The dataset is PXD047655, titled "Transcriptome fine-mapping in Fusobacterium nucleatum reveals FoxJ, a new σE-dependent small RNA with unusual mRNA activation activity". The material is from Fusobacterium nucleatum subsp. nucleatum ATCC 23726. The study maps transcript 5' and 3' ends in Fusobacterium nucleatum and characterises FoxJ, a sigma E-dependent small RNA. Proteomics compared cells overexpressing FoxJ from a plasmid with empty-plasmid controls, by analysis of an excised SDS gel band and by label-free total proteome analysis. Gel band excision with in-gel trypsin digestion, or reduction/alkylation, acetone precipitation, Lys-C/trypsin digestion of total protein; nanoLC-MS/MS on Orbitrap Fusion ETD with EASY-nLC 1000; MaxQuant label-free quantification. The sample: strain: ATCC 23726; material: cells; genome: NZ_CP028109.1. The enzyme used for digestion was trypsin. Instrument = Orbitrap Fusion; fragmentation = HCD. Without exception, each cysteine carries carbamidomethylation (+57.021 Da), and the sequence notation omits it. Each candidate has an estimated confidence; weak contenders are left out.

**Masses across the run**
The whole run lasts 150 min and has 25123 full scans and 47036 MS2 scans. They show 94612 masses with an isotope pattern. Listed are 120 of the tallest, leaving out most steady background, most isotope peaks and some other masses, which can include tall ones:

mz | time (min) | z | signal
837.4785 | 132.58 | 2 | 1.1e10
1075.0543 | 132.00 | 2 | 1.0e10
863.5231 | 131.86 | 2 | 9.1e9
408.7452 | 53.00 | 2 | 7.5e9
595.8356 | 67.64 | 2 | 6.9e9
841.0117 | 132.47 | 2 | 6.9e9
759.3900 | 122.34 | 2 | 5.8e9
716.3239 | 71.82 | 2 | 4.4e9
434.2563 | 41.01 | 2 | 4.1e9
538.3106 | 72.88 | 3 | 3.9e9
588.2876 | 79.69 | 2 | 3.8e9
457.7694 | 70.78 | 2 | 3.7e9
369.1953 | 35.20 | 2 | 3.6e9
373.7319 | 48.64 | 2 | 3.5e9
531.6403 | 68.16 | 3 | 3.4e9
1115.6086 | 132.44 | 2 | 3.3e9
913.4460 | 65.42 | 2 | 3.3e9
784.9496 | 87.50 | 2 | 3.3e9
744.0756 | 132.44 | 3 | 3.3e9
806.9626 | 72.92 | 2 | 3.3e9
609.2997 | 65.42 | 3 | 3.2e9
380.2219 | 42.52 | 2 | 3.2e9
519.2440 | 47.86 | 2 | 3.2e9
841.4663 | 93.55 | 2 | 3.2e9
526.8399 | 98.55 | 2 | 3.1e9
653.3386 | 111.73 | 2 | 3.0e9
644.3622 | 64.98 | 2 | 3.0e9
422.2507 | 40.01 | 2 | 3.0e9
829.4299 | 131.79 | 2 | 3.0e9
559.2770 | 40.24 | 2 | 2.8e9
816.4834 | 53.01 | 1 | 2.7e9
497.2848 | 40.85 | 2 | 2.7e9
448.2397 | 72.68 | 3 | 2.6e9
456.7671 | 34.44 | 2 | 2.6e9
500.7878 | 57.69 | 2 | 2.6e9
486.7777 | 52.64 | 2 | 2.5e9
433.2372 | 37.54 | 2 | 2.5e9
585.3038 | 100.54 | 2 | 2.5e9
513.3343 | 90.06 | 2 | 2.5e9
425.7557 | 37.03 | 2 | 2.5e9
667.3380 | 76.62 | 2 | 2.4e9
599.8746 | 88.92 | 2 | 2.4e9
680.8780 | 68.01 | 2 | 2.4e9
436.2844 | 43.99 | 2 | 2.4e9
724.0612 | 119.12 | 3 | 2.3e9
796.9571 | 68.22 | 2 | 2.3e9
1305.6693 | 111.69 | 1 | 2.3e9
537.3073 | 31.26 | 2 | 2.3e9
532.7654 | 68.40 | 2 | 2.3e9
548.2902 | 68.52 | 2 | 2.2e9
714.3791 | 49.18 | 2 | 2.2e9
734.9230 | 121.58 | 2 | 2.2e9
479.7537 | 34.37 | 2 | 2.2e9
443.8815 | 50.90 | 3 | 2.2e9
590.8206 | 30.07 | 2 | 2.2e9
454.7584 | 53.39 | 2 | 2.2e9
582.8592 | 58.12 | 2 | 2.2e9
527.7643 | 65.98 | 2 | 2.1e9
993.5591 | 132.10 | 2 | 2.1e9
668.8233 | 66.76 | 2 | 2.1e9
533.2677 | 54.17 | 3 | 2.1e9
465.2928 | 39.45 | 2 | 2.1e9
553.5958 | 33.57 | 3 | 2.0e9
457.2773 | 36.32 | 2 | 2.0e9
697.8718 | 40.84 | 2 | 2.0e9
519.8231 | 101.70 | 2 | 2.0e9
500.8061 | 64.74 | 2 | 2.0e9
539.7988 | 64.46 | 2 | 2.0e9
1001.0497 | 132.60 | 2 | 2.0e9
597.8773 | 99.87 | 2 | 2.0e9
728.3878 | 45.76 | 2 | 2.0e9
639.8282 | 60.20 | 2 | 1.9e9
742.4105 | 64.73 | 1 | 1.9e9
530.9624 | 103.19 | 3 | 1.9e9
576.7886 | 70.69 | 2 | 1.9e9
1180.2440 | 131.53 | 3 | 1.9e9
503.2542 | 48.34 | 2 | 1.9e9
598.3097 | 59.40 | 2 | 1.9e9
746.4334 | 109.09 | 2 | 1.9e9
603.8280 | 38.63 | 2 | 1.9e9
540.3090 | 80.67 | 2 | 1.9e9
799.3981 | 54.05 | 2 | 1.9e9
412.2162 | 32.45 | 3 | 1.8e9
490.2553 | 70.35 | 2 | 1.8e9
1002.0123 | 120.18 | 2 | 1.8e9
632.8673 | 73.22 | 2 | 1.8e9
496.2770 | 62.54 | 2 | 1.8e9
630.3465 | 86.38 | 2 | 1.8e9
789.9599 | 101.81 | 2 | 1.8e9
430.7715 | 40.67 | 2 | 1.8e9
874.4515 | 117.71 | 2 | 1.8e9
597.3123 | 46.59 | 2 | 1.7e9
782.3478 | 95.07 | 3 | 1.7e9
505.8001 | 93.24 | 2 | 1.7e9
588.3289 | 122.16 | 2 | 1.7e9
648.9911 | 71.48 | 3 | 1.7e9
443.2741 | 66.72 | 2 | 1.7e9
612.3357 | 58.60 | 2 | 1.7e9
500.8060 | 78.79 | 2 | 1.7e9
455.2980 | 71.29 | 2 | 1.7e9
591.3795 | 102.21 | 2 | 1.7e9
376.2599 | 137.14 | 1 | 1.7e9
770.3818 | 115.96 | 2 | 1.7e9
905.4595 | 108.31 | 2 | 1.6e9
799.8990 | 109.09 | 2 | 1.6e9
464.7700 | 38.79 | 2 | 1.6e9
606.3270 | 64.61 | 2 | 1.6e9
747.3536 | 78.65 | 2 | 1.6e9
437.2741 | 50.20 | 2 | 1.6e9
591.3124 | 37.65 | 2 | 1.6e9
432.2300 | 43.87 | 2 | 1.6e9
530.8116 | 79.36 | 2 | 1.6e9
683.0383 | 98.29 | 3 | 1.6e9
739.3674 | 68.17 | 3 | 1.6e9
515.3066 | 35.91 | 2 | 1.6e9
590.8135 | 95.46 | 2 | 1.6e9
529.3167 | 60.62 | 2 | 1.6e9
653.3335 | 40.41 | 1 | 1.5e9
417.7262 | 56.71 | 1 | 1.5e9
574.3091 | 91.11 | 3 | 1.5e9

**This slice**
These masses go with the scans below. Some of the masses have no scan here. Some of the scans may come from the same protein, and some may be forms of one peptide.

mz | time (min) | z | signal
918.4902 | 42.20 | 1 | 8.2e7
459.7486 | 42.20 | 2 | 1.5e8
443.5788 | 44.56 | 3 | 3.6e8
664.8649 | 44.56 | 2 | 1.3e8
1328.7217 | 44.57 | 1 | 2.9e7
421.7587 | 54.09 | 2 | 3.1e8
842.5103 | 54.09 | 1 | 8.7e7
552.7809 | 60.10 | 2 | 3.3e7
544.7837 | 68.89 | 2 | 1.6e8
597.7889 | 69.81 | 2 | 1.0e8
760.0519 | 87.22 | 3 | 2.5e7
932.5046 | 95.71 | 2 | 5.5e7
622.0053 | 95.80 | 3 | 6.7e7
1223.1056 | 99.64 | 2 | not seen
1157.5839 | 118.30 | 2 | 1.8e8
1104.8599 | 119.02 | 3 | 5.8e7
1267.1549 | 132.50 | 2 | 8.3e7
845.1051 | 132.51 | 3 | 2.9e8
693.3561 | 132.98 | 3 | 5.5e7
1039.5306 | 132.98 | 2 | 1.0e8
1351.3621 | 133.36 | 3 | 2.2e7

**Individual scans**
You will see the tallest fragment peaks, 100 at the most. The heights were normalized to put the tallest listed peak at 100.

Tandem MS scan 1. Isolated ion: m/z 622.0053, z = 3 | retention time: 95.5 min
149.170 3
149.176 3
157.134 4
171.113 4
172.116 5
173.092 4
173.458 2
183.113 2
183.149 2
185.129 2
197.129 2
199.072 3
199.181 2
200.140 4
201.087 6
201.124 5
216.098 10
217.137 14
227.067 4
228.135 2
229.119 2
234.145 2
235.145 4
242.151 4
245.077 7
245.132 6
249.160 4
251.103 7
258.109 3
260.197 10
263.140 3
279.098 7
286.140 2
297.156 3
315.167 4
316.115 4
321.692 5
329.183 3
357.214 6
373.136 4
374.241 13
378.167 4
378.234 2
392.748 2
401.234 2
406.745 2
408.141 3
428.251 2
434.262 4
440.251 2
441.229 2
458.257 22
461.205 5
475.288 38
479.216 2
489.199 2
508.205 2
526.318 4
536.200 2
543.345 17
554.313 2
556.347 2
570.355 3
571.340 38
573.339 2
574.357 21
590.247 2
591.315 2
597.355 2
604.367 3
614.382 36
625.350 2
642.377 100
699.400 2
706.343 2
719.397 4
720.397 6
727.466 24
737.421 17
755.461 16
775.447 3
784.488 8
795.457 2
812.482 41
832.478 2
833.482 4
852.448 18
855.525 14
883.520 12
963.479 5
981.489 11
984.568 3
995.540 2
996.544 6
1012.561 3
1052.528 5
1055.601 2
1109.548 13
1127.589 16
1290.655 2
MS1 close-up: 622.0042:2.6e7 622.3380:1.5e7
Assignments: 260.20 (y2), 374.24 (y3), 475.29 (y4), 574.36 (y5), 737.42 (y6), 852.45 (y7), 981.49 (y8), 1052.53 (y9), 1109.55 (y10), 401.23 (b3), 458.26 (b4), 571.34 (b5), 642.38 (b6), 321.69 (b6²⁺), 755.46 (b7), 378.23 (b7²⁺), 812.48 (b8), 406.75 (b8²⁺), 883.52 (b9), 1012.56 (b10), 1127.59 (b11), 1290.66 (b12), 357.21 (y3-NH3), 556.35 (y5-H2O), 720.40 (y6-NH3), 963.48 (y8-H2O), 441.23 (b4-NH3), 554.31 (b5-NH3), 625.35 (b6-NH3), 795.46 (b8-NH3), 995.54 (b10-NH3), 543.35 (a5), 614.38 (a6), 727.47 (a7), 784.49 (a8), 855.53 (a9), 984.57 (a10), 157.13 (int IA-CO), 171.11 (int GI), 173.09 (int AE-CO), 183.11 (int VT-H2O), 185.13 (int IA), 200.14 (int NL-CO), 201.09 (int AE), 201.12 (int VT), 216.10 (int TN), 217.14 (int LM-CO), 227.07 (int ED-H2O), 228.14 (int NL), 235.15 (int YV-CO), 242.15 (int GIA), 245.08 (int ED), 245.13 (int LM), 251.10 (int DY-CO), 258.11 (int GAE), 263.14 (int YV), 279.10 (int DY), 297.16 (int VTN-H2O), 315.17 (int VTN), 316.12 (int AED), 329.18 (int TNL), 373.14 (int GAED), 378.17 (int DYV), 408.14 (int EDY), 428.25 (int VTNL), 479.22 (int DYVT)
Candidate: RLMGIALGAEDYVTNLK
Posterior probability: 0.99
Other possibilities: n/a
Protein: Citrate lyase subunit beta (citE, D5RB16)

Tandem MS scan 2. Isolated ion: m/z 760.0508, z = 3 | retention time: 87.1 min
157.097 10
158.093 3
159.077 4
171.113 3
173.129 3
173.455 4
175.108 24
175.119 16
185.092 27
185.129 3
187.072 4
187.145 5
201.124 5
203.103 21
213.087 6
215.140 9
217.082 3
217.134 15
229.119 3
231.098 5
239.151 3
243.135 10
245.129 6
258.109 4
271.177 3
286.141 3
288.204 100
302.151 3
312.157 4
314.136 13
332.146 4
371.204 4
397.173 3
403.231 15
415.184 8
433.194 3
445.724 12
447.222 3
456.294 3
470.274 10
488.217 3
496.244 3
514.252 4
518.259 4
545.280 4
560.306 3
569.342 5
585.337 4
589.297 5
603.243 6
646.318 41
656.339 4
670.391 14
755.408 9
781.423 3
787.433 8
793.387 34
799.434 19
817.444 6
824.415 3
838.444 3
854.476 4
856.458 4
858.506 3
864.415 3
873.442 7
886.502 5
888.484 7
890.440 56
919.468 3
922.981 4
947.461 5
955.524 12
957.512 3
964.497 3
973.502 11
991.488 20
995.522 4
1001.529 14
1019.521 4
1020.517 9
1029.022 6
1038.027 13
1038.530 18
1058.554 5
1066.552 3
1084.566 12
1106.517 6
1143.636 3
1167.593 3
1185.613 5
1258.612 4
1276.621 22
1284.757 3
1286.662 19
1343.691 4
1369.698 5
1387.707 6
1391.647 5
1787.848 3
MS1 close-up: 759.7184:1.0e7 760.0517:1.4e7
Assignments: 175.12 (y1), 288.20 (y2), 403.23 (y3), 518.26 (y4), 589.30 (y5), 646.32 (y6), 793.39 (y7), 890.44 (y8), 445.72 (y8²⁺), 991.49 (y9), 496.24 (y9²⁺), 1106.52 (y10), 1276.62 (y12), 1391.65 (y13), 873.44 (y16²⁺), 922.98 (y17²⁺), 973.50 (y18²⁺), 1038.03 (y19²⁺), 203.10 (b2), 332.15 (b3), 433.19 (b4), 787.43 (b7), 886.50 (b8), 1001.53 (b9), 1058.55 (b10), 1286.66 (b12), 1387.71 (b13), 158.09 (y1-NH3), 271.18 (y2-NH3), 1258.61 (y12-H2O), 964.50 (y18-H2O²⁺), 1029.02 (y19-H2O²⁺), 185.09 (b2-H2O), 314.14 (b3-H2O), 415.18 (b4-H2O), 514.25 (b5-H2O), 1369.70 (b13-H2O), 175.11 (a2), 858.51 (a8), 159.08 (int AD-CO), 171.11 (int GL), 173.13 (int TV-CO), 187.07 (int AD), 201.12 (int TV), 213.09 (int TE-H2O), 217.08 (int DT), 217.13 (int PF-CO), 229.12 (int LD), 231.10 (int TE), 245.13 (int PF), 286.14 (int N[Deamidated]GL), 302.15 (int PFG), 371.20 (int RVN[Deamidated]), 456.29 (int TVVR), 470.27 (int VRVN[Deamidated]), 488.22 (int PFGAD), 603.24 (int PFGADD), 1038.53 (y19²⁺ 13C)
Candidate: TTETVVRVN[Deamidated]GLDTPFGADDIR with an M+1 precursor
Posterior probability: 0.90
Other possibilities: n/a
Protein: Citrate lyase subunit beta (citE, D5RB16)

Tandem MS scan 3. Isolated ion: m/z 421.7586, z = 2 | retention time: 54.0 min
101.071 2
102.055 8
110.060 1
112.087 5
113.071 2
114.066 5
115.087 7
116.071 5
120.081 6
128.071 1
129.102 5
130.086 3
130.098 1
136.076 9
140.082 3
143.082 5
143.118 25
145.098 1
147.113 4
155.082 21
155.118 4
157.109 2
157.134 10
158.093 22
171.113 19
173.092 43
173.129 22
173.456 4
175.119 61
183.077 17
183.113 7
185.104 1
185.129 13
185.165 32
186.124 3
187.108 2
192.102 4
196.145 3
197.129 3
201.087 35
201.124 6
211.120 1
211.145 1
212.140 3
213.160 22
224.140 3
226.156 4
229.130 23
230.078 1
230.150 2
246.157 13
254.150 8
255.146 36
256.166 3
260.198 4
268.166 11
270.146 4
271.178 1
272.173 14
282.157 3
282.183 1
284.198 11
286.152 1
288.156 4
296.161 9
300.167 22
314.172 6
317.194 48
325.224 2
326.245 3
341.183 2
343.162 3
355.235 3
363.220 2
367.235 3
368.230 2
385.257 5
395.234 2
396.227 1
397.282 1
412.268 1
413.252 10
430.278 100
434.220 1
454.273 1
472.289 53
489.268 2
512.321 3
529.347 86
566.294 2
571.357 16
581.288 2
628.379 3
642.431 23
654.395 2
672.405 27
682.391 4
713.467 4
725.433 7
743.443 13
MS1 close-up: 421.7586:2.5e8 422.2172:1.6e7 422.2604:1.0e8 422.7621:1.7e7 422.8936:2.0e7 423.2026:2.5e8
Assignments: 175.12 (y1), 246.16 (y2), 317.19 (y3), 430.28 (y4), 529.35 (y5), 642.43 (y6), 713.47 (y7), 201.09 (b2), 314.17 (b3), 157.11 (y1-H2O), 158.09 (y1-NH3), 229.13 (y2-NH3), 300.17 (y3-NH3), 412.27 (y4-H2O), 512.32 (y5-NH3), 183.08 (b2-H2O), 296.16 (b3-H2O), 395.23 (b4-H2O), 102.06 (a1), 173.09 (a2), 115.09 (int AA-CO), 143.08 (int AA), 157.13 (int AI-CO), 185.13 (int AI), 185.17 (int IV-CO), 213.16 (int IV), 256.17 (int LAA), 284.20 (int AIV), 326.25 (int IVL), 355.24 (int VLAA), 397.28 (int AIVL), 112.09 (Imm-R-NH3)
Candidate: EAIVLAAR
Posterior probability: 0.99
Other possibilities: n/a
Protein: Citrate lyase subunit beta (citE, D5RB16)

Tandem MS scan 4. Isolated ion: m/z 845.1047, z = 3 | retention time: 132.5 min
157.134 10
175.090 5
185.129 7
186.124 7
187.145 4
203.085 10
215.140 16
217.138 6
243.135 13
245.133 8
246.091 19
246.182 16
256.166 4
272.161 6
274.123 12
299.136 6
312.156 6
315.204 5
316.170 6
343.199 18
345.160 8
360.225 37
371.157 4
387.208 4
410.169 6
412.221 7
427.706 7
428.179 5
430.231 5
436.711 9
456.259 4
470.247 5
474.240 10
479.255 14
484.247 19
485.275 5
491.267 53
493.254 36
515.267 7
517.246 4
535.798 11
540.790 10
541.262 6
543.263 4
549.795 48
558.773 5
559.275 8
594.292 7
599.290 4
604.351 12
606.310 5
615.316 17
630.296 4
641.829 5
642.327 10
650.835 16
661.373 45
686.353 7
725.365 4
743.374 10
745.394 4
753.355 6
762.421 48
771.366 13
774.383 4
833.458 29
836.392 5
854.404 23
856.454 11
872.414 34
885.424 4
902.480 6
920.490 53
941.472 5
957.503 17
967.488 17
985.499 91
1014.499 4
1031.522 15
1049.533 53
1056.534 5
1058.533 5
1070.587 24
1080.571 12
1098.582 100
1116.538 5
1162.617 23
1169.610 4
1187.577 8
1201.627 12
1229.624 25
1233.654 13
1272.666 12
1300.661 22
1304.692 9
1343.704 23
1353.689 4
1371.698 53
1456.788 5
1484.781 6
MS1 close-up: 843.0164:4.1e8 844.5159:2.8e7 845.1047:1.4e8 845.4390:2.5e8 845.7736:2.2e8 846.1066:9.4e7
Assignments: 246.18 (y2), 360.23 (y3), 491.27 (y4), 604.35 (y5), 661.37 (y6), 762.42 (y7), 833.46 (y8), 920.49 (y9), 1049.53 (y10), 1162.62 (y11), 1233.65 (y12), 1304.69 (y13), 243.14 (b2), 456.26 (b4), 642.33 (b6), 771.37 (b7), 872.41 (b8), 436.71 (b8²⁺), 985.50 (b9), 493.25 (b9²⁺), 1098.58 (b10), 549.80 (b10²⁺), 1229.62 (b11), 615.32 (b11²⁺), 1300.66 (b12), 650.84 (b12²⁺), 1371.70 (b13), 686.35 (b13²⁺), 1484.78 (b14), 343.20 (y3-NH3), 474.24 (y4-NH3), 745.39 (y7-NH3), 902.48 (y9-H2O), 1031.52 (y10-H2O), 753.36 (b7-H2O), 854.40 (b8-H2O), 427.71 (b8-H2O²⁺), 967.49 (b9-H2O), 484.25 (b9-H2O²⁺), 1080.57 (b10-H2O), 540.79 (b10-H2O²⁺), 606.31 (b11-H2O²⁺), 641.83 (b12-H2O²⁺), 1353.69 (b13-H2O), 215.14 (a2), 272.16 (a3), 743.37 (a7), 957.50 (a9), 1070.59 (a10), 1201.63 (a11), 1272.67 (a12), 1343.70 (a13), 1456.79 (a14), 157.13 (int AI-CO), 175.09 (int MA-CO), 185.13 (int AI), 203.09 (int MA), 217.14 (int LM-CO), 245.13 (int LM), 246.09 (int MN), 256.17 (int AAI), 274.12 (int MAA), 316.17 (int LMA), 345.16 (int MNV), 387.21 (int LMAA)
Candidate: EIGREGETLLMAAIESATGIMNVK
Posterior probability: 0.99
Other possibilities: n/a
Protein: Citrate lyase subunit beta (citE, D5RB16)

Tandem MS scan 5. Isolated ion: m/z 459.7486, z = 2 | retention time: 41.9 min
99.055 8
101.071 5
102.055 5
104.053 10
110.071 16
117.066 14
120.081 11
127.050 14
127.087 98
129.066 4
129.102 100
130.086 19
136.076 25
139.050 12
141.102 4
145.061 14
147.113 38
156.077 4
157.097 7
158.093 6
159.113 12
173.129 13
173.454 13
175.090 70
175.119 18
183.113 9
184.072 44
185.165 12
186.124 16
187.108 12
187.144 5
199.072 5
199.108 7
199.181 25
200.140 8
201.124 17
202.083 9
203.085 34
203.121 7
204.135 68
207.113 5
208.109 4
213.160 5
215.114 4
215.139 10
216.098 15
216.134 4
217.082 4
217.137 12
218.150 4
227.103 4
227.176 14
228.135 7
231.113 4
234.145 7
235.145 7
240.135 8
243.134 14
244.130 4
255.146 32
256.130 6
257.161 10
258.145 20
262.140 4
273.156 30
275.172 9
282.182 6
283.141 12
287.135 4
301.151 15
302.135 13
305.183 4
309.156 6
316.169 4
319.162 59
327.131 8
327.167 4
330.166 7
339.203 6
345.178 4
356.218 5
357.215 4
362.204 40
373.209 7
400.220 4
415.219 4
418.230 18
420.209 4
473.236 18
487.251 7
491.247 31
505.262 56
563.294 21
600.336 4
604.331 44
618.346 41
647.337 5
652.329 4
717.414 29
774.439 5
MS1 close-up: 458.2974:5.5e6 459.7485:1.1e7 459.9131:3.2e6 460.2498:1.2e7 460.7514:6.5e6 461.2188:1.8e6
Assignments: 147.11 (y1), 204.14 (y2), 319.16 (y3), 418.23 (y4), 505.26 (y5), 618.35 (y6), 717.41 (y7), 774.44 (y8), 145.06 (b2), 202.08 (b3), 301.15 (b4), 600.34 (b7), 129.10 (y1-H2O), 130.09 (y1-NH3), 186.12 (y2-H2O), 187.11 (y2-NH3), 302.14 (y3-NH3), 400.22 (y4-H2O), 487.25 (y5-H2O), 244.13 (y5-H2O²⁺), 127.05 (b2-H2O), 184.07 (b3-H2O), 283.14 (b4-H2O), 117.07 (a2), 273.16 (a4), 357.22 (int SGVI), 415.22 (int ISVD)
Candidate: GSGVISVDGK
Posterior probability: 0.99
Other possibilities: n/a
Protein: Citrate lyase subunit beta (citE, D5RB16)

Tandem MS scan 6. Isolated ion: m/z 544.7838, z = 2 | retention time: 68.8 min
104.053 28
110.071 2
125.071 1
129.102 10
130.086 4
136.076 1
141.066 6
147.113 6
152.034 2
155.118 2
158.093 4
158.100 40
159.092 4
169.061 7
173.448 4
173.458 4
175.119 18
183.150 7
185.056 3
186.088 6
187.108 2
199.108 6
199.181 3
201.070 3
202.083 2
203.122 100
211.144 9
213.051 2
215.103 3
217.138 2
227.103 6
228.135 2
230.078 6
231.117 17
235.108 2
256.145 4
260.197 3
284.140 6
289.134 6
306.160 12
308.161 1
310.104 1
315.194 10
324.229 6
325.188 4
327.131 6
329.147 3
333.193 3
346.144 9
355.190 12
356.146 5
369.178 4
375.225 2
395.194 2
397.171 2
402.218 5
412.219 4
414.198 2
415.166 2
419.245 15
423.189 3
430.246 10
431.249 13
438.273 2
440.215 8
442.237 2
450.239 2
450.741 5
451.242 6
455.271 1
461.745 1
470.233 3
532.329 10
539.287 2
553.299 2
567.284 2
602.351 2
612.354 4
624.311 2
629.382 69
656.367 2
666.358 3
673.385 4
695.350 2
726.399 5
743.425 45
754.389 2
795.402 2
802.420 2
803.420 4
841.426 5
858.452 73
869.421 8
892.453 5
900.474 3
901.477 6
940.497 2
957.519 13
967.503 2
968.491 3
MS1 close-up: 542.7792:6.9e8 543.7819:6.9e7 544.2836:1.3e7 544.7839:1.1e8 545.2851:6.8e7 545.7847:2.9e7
Assignments: 175.12 (y1), 306.16 (y2), 419.25 (y3), 532.33 (y4), 629.38 (y5), 315.19 (y5²⁺), 743.43 (y6), 858.45 (y7), 957.52 (y8), 231.12 (b2), 346.14 (b3), 158.09 (y1-NH3), 289.13 (y2-NH3), 402.22 (y3-NH3), 612.35 (y5-NH3), 726.40 (y6-NH3), 841.43 (y7-NH3), 940.50 (y8-NH3), 203.12 (a2), 183.15 (int PI-CO), 187.11 (int VD-CO), 202.08 (int DN-CO), 211.14 (int PI), 215.10 (int VD), 230.08 (int DN), 324.23 (int PII), 325.19 (int NPI), 327.13 (int DNP), 329.15 (int VDN), 438.27 (int NPII), 440.22 (int DNPI), 455.27 (int PIIM), 104.05 (Imm-M)
Candidate: MVDNPIIMR
Posterior probability: 0.99
Other possibilities: n/a
Protein: Citrate lyase subunit beta (citE, D5RB16)

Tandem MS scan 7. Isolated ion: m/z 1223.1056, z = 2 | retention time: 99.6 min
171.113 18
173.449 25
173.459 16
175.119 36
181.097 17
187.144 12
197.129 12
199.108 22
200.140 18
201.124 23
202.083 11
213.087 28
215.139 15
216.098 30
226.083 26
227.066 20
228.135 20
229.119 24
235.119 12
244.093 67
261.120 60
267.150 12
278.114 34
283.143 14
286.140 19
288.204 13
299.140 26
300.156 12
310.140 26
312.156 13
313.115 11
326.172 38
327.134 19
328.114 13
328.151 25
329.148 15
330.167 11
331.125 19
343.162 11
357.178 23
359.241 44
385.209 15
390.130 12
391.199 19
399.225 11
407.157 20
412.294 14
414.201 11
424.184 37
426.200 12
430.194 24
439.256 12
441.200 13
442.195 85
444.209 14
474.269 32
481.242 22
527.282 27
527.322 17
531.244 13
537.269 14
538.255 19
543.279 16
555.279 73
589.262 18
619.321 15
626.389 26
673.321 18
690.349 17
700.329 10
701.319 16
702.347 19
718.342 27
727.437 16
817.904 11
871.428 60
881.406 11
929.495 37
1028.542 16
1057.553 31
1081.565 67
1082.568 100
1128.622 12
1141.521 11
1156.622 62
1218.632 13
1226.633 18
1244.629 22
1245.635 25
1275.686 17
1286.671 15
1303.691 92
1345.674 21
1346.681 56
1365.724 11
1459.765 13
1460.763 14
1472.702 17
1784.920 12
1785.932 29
Assignments: no assignments
Candidate: no peptide assigned
Some peaks fit a peptide that may have been co-isolated: KLGIDVTSDQVFPTENLYYNQ, charge 2, m/z 1222.60; its peaks: 261.12 (y2), 412.29 (b4), 424.18 (y3), 527.32 (b5), 626.39 (b6), 700.33 (y5), 727.44 (b7), 929.50 (b9), 1057.55 (b10), 1141.52 (y9), 1156.62 (b11), 1303.69 (b12)

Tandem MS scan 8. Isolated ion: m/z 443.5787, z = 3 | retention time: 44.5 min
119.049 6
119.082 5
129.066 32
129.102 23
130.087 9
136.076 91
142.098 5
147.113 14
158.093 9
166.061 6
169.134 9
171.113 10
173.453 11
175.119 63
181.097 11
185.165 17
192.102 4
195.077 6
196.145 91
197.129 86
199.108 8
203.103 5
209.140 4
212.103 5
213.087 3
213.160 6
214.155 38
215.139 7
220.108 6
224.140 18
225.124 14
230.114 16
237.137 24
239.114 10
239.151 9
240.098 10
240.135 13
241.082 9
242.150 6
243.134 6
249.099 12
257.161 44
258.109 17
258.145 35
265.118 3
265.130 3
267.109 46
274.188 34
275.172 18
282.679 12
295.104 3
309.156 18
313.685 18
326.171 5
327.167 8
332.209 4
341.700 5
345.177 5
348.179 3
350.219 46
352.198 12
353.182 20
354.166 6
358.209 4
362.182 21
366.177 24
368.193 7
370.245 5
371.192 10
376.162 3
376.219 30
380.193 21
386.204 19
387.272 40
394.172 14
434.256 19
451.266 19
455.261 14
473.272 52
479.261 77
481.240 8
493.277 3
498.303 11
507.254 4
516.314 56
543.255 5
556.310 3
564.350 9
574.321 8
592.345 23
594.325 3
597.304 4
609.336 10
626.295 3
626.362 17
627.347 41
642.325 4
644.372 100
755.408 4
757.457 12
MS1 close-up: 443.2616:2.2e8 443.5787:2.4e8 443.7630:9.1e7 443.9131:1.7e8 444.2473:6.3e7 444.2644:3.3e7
Assignments: 147.11 (y1), 275.17 (y2), 376.22 (y3), 473.27 (y4), 237.14 (y4²⁺), 574.32 (y5), 213.16 (b2), 350.22 (b3), 479.26 (b4), 240.14 (b4²⁺), 592.35 (b5), 755.41 (b6), 129.10 (y1-H2O), 130.09 (y1-NH3), 257.16 (y2-H2O), 258.15 (y2-NH3), 358.21 (y3-H2O), 455.26 (y4-H2O), 556.31 (y5-H2O), 332.21 (b3-H2O), 185.17 (a2), 451.27 (a4), 564.35 (a5), 309.16 (int PTQ-H2O), 327.17 (int PTQ), 362.18 (int HEI-H2O), 366.18 (int VHE), 380.19 (int HEI), 543.26 (int HEIY), 136.08 (Imm-Y)
Candidate: IVHEIYTPTQK
Posterior probability: 0.99
Other possibilities: n/a
Protein: Citrate lyase subunit beta (citE, D5RB16)
Likely co-fragmented peptide: QIQEIVR, charge 2, m/z 443.26; its peaks: 175.12 (y1), 242.15 (b2), 274.19 (y2), 387.27 (y3), 516.31 (y4), 644.37 (y5), 757.46 (y6)

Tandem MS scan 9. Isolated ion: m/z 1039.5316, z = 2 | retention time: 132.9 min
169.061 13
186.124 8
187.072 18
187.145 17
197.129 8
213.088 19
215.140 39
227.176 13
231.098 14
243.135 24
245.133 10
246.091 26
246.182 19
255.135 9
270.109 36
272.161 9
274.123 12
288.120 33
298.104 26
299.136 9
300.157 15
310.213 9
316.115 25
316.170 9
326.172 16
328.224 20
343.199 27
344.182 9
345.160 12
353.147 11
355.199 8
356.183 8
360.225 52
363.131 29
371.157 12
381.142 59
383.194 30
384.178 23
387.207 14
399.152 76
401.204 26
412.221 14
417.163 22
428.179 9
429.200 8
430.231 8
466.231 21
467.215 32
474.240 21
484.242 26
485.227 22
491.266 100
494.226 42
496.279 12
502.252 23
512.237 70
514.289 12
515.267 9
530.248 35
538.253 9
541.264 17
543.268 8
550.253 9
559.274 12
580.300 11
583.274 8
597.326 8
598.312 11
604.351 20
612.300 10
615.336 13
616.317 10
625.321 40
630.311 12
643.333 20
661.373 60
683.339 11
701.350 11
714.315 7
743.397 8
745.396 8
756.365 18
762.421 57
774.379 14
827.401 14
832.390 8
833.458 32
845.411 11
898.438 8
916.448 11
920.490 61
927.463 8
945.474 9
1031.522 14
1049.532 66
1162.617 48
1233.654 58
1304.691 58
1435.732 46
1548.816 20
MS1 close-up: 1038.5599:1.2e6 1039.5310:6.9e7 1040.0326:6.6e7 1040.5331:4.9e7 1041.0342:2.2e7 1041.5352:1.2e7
Compared with scan 4, the neutral mass is about 455.24 Da lighter. Shared peaks include scan 4's y6, y7, y8, y9, y10, y11, y12 and y13. Shifted by that mass: scan 4's b7 to 316.12 (b3 here), b8 to 417.16 (b4 here), b9 to 530.25 (b5 here), b10 to 643.33 (b6 here), b11 to 774.38 (b7 here).
Assignments: 246.18 (y2), 360.23 (y3), 491.27 (y4), 604.35 (y5), 661.37 (y6), 762.42 (y7), 833.46 (y8), 920.49 (y9), 1049.53 (y10), 1162.62 (y11), 1233.65 (y12), 1304.69 (y13), 1435.73 (y14), 1548.82 (y15), 187.07 (b2), 316.12 (b3), 417.16 (b4), 530.25 (b5), 643.33 (b6), 774.38 (b7), 845.41 (b8), 916.45 (b9), 343.20 (y3-NH3), 474.24 (y4-NH3), 745.40 (y7-NH3), 1031.52 (y10-H2O), 169.06 (b2-H2O), 298.10 (b3-H2O), 399.15 (b4-H2O), 512.24 (b5-H2O), 625.32 (b6-H2O), 756.37 (b7-H2O), 827.40 (b8-H2O), 898.44 (b9-H2O), 288.12 (a3), 502.25 (a5), 615.34 (a6), 187.15 (int TL-CO), 197.13 (int TL-H2O), 213.09 (int ET-H2O), 215.14 (int TL), 227.18 (int LL), 231.10 (int ET), 243.14 (int IE), 245.13 (int LM), 246.09 (int MN), 272.16 (int TGI), 274.12 (int MAA), 310.21 (int TLL-H2O), 316.17 (int LMA), 326.17 (int ETL-H2O), 328.22 (int TLL), 344.18 (int ETL), 345.16 (int MNV), 387.21 (int LMAA), 401.20 (int GETL)
Candidate: EGETLLMAAIESATGIMNVK
Posterior probability: 0.99
Other possibilities: n/a
Protein: Citrate lyase subunit beta (citE, D5RB16)

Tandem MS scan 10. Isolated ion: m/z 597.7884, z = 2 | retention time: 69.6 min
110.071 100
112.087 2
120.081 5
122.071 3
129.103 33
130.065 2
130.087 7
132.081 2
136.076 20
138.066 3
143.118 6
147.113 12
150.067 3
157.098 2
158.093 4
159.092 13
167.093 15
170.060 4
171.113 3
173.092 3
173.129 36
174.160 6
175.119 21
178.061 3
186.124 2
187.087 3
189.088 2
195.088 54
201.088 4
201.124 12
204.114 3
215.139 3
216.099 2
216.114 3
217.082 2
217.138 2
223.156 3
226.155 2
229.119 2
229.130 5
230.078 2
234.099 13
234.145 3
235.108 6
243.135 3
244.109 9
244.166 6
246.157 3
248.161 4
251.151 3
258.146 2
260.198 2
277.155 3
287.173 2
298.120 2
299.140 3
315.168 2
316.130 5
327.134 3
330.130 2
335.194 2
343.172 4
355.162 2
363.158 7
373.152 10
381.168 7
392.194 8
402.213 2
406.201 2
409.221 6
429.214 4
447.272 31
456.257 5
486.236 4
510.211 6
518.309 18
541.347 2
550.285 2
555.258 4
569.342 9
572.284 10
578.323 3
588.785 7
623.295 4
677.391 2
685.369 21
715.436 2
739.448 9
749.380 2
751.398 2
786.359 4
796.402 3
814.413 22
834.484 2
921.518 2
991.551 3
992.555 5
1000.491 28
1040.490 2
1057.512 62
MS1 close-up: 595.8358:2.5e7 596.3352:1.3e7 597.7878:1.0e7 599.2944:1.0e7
Assignments: 175.12 (y1), 246.16 (y2), 409.22 (y3), 572.28 (y4), 685.37 (y5), 814.41 (y6), 1000.49 (y7), 1057.51 (y8), 195.09 (b2), 381.17 (b3), 510.21 (b4), 623.30 (b5), 786.36 (b6), 158.09 (y1-NH3), 229.13 (y2-NH3), 392.19 (y3-NH3), 555.26 (y4-NH3), 796.40 (y6-H2O), 1040.49 (y8-NH3), 363.16 (b3-H2O), 167.09 (a2), 588.79 (precursor-H2O²⁺), 215.14 (int EL-CO), 216.11 (int GW-CO), 235.11 (int YA), 243.14 (int EL), 244.11 (int GW), 277.16 (int LY), 298.12 (int WE-H2O), 299.14 (int YY-CO), 316.13 (int WE), 327.13 (int YY), 373.15 (int GWE), 406.20 (int ELY), 429.21 (int WEL), 486.24 (int GWEL), 110.07 (Imm-H), 112.09 (Imm-R-NH3), 136.08 (Imm-Y), 159.09 (Imm-W)
Candidate: HGWELYYAR
Posterior probability: 0.99
Other possibilities: n/a
Protein: Citrate lyase subunit beta (citE, D5RB16)

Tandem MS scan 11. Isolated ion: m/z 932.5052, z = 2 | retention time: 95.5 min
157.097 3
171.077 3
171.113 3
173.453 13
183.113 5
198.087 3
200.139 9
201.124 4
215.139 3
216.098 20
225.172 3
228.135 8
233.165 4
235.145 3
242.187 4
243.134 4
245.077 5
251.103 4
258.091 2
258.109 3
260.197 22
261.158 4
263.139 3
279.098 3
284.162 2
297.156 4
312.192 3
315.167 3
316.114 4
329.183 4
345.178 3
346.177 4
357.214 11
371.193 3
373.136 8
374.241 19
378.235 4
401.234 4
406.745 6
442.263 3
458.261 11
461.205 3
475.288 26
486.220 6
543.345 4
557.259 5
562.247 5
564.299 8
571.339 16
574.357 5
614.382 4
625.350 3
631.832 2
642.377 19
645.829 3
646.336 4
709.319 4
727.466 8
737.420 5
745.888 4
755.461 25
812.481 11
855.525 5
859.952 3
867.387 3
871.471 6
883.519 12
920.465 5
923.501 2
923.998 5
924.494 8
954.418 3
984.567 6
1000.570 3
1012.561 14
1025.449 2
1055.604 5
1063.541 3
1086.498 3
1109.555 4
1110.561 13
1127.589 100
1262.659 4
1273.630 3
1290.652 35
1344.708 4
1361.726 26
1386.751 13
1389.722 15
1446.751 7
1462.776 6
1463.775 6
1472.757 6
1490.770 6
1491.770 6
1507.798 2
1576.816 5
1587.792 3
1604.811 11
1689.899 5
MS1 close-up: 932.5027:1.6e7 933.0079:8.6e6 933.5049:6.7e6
The same neutral mass as scan 1, in a different charge state and at about the same time. Shared peaks include that scan's b11, b12, y2, y3, y4, y5, y6 and y10.
Assignments: 260.20 (y2), 374.24 (y3), 475.29 (y4), 574.36 (y5), 737.42 (y6), 1109.56 (y10), 1463.78 (y14), 401.23 (b3), 571.34 (b5), 642.38 (b6), 755.46 (b7), 812.48 (b8), 406.75 (b8²⁺), 883.52 (b9), 442.26 (b9²⁺), 1012.56 (b10), 1127.59 (b11), 564.30 (b11²⁺), 1290.65 (b12), 645.83 (b12²⁺), 1389.72 (b13), 1490.77 (b14), 745.89 (b14²⁺), 1604.81 (b15), 242.19 (y2-H2O), 357.21 (y3-NH3), 1446.75 (y14-NH3), 1576.82 (y15-H2O), 1689.90 (y16-H2O), 625.35 (b6-NH3), 1110.56 (b11-NH3), 1273.63 (b12-NH3), 1472.76 (b14-H2O), 1587.79 (b15-NH3), 543.35 (a5), 614.38 (a6), 727.47 (a7), 855.53 (a9), 984.57 (a10), 1262.66 (a12), 1361.73 (a13), 1462.78 (a14), 923.50 (precursor-H2O²⁺), 924.00 (precursor-NH3²⁺), 171.11 (int GI), 183.11 (int VT-H2O), 198.09 (int TN-H2O), 200.14 (int NL-CO), 201.12 (int VT), 216.10 (int TN), 228.14 (int NL), 235.15 (int YV-CO), 245.08 (int ED), 251.10 (int DY-CO), 258.11 (int GAE), 263.14 (int YV), 279.10 (int DY), 297.16 (int VTN-H2O), 315.17 (int VTN), 316.11 (int AED), 329.18 (int TNL), 371.19 (int LGAE), 373.14 (int GAED), 646.34 (b12²⁺ 13C), 924.49 (precursor-NH3²⁺ 13C), 1491.77 (b14 13C)
Candidate: RLMGIALGAEDYVTNLK
Posterior probability: 0.99
Other possibilities: n/a
Protein: Citrate lyase subunit beta (citE, D5RB16)

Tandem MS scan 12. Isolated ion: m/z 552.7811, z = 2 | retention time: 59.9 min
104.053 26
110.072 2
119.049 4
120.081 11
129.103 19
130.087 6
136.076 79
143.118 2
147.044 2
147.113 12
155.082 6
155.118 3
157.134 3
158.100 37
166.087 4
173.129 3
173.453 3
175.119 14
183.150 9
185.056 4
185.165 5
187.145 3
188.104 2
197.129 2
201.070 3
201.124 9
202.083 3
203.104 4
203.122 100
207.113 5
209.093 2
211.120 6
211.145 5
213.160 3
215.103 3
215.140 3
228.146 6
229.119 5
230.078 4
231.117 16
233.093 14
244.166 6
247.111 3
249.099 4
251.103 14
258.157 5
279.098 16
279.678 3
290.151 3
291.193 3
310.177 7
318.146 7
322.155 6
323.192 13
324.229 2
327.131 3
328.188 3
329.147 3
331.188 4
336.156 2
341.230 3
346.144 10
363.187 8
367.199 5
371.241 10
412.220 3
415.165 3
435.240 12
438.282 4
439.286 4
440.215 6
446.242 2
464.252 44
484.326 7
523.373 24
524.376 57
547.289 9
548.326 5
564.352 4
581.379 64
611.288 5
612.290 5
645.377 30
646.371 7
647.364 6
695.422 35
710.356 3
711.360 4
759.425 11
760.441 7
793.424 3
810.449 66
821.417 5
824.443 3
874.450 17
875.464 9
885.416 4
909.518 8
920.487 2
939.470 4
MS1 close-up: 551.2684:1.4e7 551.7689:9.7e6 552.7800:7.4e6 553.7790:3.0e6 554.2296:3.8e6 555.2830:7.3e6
Against scan 6, the neutral mass is about 15.99 Da heavier. Shared peaks include scan 6's b2, b3 and y1. Shifted by that mass, divided by the ion's charge: scan 6's y2 to 322.16, y3 to 435.24, y4 to 548.33, y5 to 645.38, y5²⁺ to 323.19.
Assignments: 175.12 (y1), 322.16 (y2), 435.24 (y3), 548.33 (y4), 645.38 (y5), 323.19 (y5²⁺), 759.43 (y6), 874.45 (y7), 231.12 (b2), 346.14 (b3), 258.16 (y2-CH4SO), 371.24 (y3-CH4SO), 484.33 (y4-CH4SO), 581.38 (y5-CH4SO), 291.19 (y5-CH4SO²⁺), 695.42 (y6-CH4SO), 810.45 (y7-CH4SO), 909.52 (y8-CH4SO), 203.12 (a2), 318.15 (a3), 324.23 (int PII), 327.13 (int DNP), 329.15 (int VDN), 440.22 (int DNPI), 104.05 (Imm-M)
Candidate: MVDNPIIM[Oxidation]R
Posterior probability: 0.99
Other possibilities: n/a
Protein: Citrate lyase subunit beta (citE, D5RB16)
Likely co-fragmented peptide: YDIVM[Oxidation]PGYK, charge 2, m/z 551.27; its peaks: 147.11 (y1), 279.10 (b2), 310.18 (y2), 367.20 (y3), 464.25 (y4), 611.29 (y5), 710.36 (y6)

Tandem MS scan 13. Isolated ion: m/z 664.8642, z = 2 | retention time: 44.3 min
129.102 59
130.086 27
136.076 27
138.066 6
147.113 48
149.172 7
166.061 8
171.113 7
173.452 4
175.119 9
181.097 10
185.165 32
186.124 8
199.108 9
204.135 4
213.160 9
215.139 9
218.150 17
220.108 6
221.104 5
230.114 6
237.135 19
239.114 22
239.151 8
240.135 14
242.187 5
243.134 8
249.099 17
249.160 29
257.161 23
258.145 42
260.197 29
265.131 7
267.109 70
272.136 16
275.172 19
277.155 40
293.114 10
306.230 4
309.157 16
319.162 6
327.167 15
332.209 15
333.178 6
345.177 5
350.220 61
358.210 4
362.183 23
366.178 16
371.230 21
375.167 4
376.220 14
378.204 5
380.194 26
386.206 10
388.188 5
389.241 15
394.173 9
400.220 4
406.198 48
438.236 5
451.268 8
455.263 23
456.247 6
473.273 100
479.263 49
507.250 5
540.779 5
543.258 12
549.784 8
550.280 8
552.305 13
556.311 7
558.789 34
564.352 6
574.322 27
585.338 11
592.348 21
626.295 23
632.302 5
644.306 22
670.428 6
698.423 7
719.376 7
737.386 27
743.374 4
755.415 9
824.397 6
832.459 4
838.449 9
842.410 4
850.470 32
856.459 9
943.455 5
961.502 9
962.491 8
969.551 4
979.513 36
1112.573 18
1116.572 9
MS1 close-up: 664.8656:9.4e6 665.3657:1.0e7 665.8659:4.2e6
The same neutral mass as scan 8, in a different charge state and at about the same time. The peaks in common include scan 8's b4, b5, b6, y1, y2, y3, y4 and y5.
Assignments: 147.11 (y1), 275.17 (y2), 376.22 (y3), 473.27 (y4), 574.32 (y5), 737.39 (y6), 850.47 (y7), 979.51 (y8), 1116.57 (y9), 558.79 (y9²⁺), 213.16 (b2), 350.22 (b3), 479.26 (b4), 592.35 (b5), 755.42 (b6), 856.46 (b7), 129.10 (y1-H2O), 130.09 (y1-NH3), 257.16 (y2-H2O), 258.15 (y2-NH3), 358.21 (y3-H2O), 455.26 (y4-H2O), 456.25 (y4-NH3), 556.31 (y5-H2O), 719.38 (y6-H2O), 832.46 (y7-H2O), 961.50 (y8-H2O), 962.49 (y8-NH3), 549.78 (y9-H2O²⁺), 550.28 (y9-NH3²⁺), 332.21 (b3-H2O), 838.45 (b7-H2O), 185.17 (a2), 451.27 (a4), 564.35 (a5), 171.11 (int TP-CO), 181.10 (int TP-H2O), 199.11 (int TP), 215.14 (int EI-CO), 230.11 (int TQ), 237.14 (int VH), 239.11 (int HE-CO), 243.13 (int EI), 249.10 (int HE-H2O), 249.16 (int IY-CO), 267.11 (int HE), 277.16 (int IY), 309.16 (int PTQ-H2O), 327.17 (int PTQ), 362.18 (int HEI-H2O), 366.18 (int VHE), 378.20 (int IYT), 380.19 (int HEI), 388.19 (int EIY-H2O), 406.20 (int EIY), 507.25 (int EIYT), 543.26 (int HEIY), 136.08 (Imm-Y)
Candidate: IVHEIYTPTQK
Posterior probability: 0.99
Other possibilities: n/a
Protein: Citrate lyase subunit beta (citE, D5RB16)

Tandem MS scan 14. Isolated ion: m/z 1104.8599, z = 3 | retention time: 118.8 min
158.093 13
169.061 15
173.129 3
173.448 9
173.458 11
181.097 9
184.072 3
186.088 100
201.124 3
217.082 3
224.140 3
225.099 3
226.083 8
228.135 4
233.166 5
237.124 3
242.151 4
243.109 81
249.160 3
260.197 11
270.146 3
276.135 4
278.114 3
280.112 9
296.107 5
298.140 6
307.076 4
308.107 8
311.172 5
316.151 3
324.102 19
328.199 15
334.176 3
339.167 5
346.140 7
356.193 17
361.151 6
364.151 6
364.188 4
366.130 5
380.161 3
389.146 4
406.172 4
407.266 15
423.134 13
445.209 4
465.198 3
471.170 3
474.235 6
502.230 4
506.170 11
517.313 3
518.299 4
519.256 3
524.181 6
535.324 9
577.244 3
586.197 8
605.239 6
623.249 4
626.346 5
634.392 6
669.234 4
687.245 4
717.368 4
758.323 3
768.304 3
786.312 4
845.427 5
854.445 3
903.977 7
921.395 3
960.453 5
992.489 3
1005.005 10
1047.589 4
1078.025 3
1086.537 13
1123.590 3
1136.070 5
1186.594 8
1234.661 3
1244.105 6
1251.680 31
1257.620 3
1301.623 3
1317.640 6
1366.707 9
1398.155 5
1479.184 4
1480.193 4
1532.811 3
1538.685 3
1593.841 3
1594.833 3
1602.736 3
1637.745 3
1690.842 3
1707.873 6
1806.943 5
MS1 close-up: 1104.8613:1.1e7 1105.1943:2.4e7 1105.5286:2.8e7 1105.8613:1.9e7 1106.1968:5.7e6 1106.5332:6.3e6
Assignments: 260.20 (y2), 407.27 (y3), 535.32 (y4), 634.39 (y5), 1047.59 (y8), 1251.68 (y10), 626.35 (y10²⁺), 1366.71 (y11), 1593.84 (y13), 1707.87 (y14), 854.45 (y14²⁺), 1806.94 (y15), 903.98 (y15²⁺), 1005.01 (y17²⁺), 1086.54 (y18²⁺), 1136.07 (y19²⁺), 1186.59 (y20²⁺), 1244.11 (y21²⁺), 1317.64 (y22²⁺), 1479.18 (y24²⁺), 186.09 (b2), 243.11 (b3), 356.19 (b4), 519.26 (b5), 517.31 (y4-H2O), 518.30 (y4-NH3), 1234.66 (y10-NH3), 1690.84 (y14-NH3), 845.43 (y14-H2O²⁺), 1078.03 (y18-NH3²⁺), 169.06 (b2-NH3), 225.10 (b3-H2O), 226.08 (b3-NH3), 339.17 (b4-NH3), 502.23 (b5-NH3), 158.09 (a2), 328.20 (a4), 173.13 (int TV-CO), 201.12 (int TV), 217.08 (int DT), 228.14 (int NL), 242.15 (int AGI), 276.14 (int QF), 280.11 (int CF-CO), 296.11 (int YC-CO), 298.14 (int DTV-H2O), 308.11 (int CF), 316.15 (int DTV), 324.10 (int YC), 334.18 (int GIY), 346.14 (int FDT-H2O), 364.15 (int FDT), 364.19 (int TVY), 366.13 (int YSD), 423.13 (int CFD), 465.20 (int VYSD), 471.17 (int YCF), 524.18 (int CFDT), 586.20 (int YCFD), 1594.83 (y13 13C)
Candidate: NAGIYCFDTVYSDVNNLDGFRQEVQFIK
Posterior probability: 0.99
Other possibilities: n/a
Protein: Citrate lyase subunit beta (citE, D5RB16)

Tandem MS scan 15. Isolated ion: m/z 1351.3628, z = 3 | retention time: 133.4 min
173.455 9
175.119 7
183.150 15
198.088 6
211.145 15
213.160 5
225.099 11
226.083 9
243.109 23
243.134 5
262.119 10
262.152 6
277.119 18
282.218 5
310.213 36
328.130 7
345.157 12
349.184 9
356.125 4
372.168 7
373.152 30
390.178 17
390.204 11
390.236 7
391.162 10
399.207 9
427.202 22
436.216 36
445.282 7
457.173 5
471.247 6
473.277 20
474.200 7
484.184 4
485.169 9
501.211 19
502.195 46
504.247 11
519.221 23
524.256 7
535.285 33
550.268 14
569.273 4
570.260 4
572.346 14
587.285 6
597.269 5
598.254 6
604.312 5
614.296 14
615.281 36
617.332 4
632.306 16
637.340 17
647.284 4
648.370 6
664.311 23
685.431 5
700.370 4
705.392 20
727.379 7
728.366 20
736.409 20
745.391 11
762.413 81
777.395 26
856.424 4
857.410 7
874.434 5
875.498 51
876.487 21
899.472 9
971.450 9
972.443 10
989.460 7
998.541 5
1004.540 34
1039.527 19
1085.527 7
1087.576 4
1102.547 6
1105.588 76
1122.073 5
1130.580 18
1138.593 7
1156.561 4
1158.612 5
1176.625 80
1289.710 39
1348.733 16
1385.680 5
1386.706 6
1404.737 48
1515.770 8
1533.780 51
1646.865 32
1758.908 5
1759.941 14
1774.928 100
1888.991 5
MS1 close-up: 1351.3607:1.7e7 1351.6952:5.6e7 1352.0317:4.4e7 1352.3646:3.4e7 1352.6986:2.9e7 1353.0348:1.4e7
Assignments: no assignments
Candidate: no peptide assigned

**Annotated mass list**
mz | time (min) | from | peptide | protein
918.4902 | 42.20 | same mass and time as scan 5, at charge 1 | GSGVISVDGK | citE
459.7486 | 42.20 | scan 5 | GSGVISVDGK | citE
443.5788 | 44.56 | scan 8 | IVHEIYTPTQK | citE
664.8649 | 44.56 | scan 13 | IVHEIYTPTQK | citE
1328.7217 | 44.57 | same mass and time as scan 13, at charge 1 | IVHEIYTPTQK | citE
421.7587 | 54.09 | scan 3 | EAIVLAAR | citE
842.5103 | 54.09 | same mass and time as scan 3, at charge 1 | EAIVLAAR | citE
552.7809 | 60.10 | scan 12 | MVDNPIIM[Oxidation]R | citE
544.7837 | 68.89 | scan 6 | MVDNPIIMR | citE
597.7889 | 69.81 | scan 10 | HGWELYYAR | citE
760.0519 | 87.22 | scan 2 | TTETVVRVN[Deamidated]GLDTPFGADDIR with an M+1 precursor | citE
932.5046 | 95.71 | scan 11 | RLMGIALGAEDYVTNLK | citE
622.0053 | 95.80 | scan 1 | RLMGIALGAEDYVTNLK | citE
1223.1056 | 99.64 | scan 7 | unassigned | -
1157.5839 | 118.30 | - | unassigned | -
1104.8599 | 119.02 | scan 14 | NAGIYCFDTVYSDVNNLDGFRQEVQFIK | citE
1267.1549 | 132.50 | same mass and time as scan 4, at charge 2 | EIGREGETLLMAAIESATGIMNVK | citE
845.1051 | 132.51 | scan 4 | EIGREGETLLMAAIESATGIMNVK | citE
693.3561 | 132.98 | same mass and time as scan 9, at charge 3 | EGETLLMAAIESATGIMNVK | citE
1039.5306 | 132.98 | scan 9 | EGETLLMAAIESATGIMNVK | citE
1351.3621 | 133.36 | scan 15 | unassigned | -

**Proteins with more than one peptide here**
- Scans 1, 2, 3, 4, 5, 6, 8, 9, 10, 11, 12, 13 and 14: 10 peptides of Citrate lyase subunit beta (citE, D5RB16). These scans cover residues 64-84, 118-141, 149-165, 171-215, 232-242 and 261-279 of its 296 residues.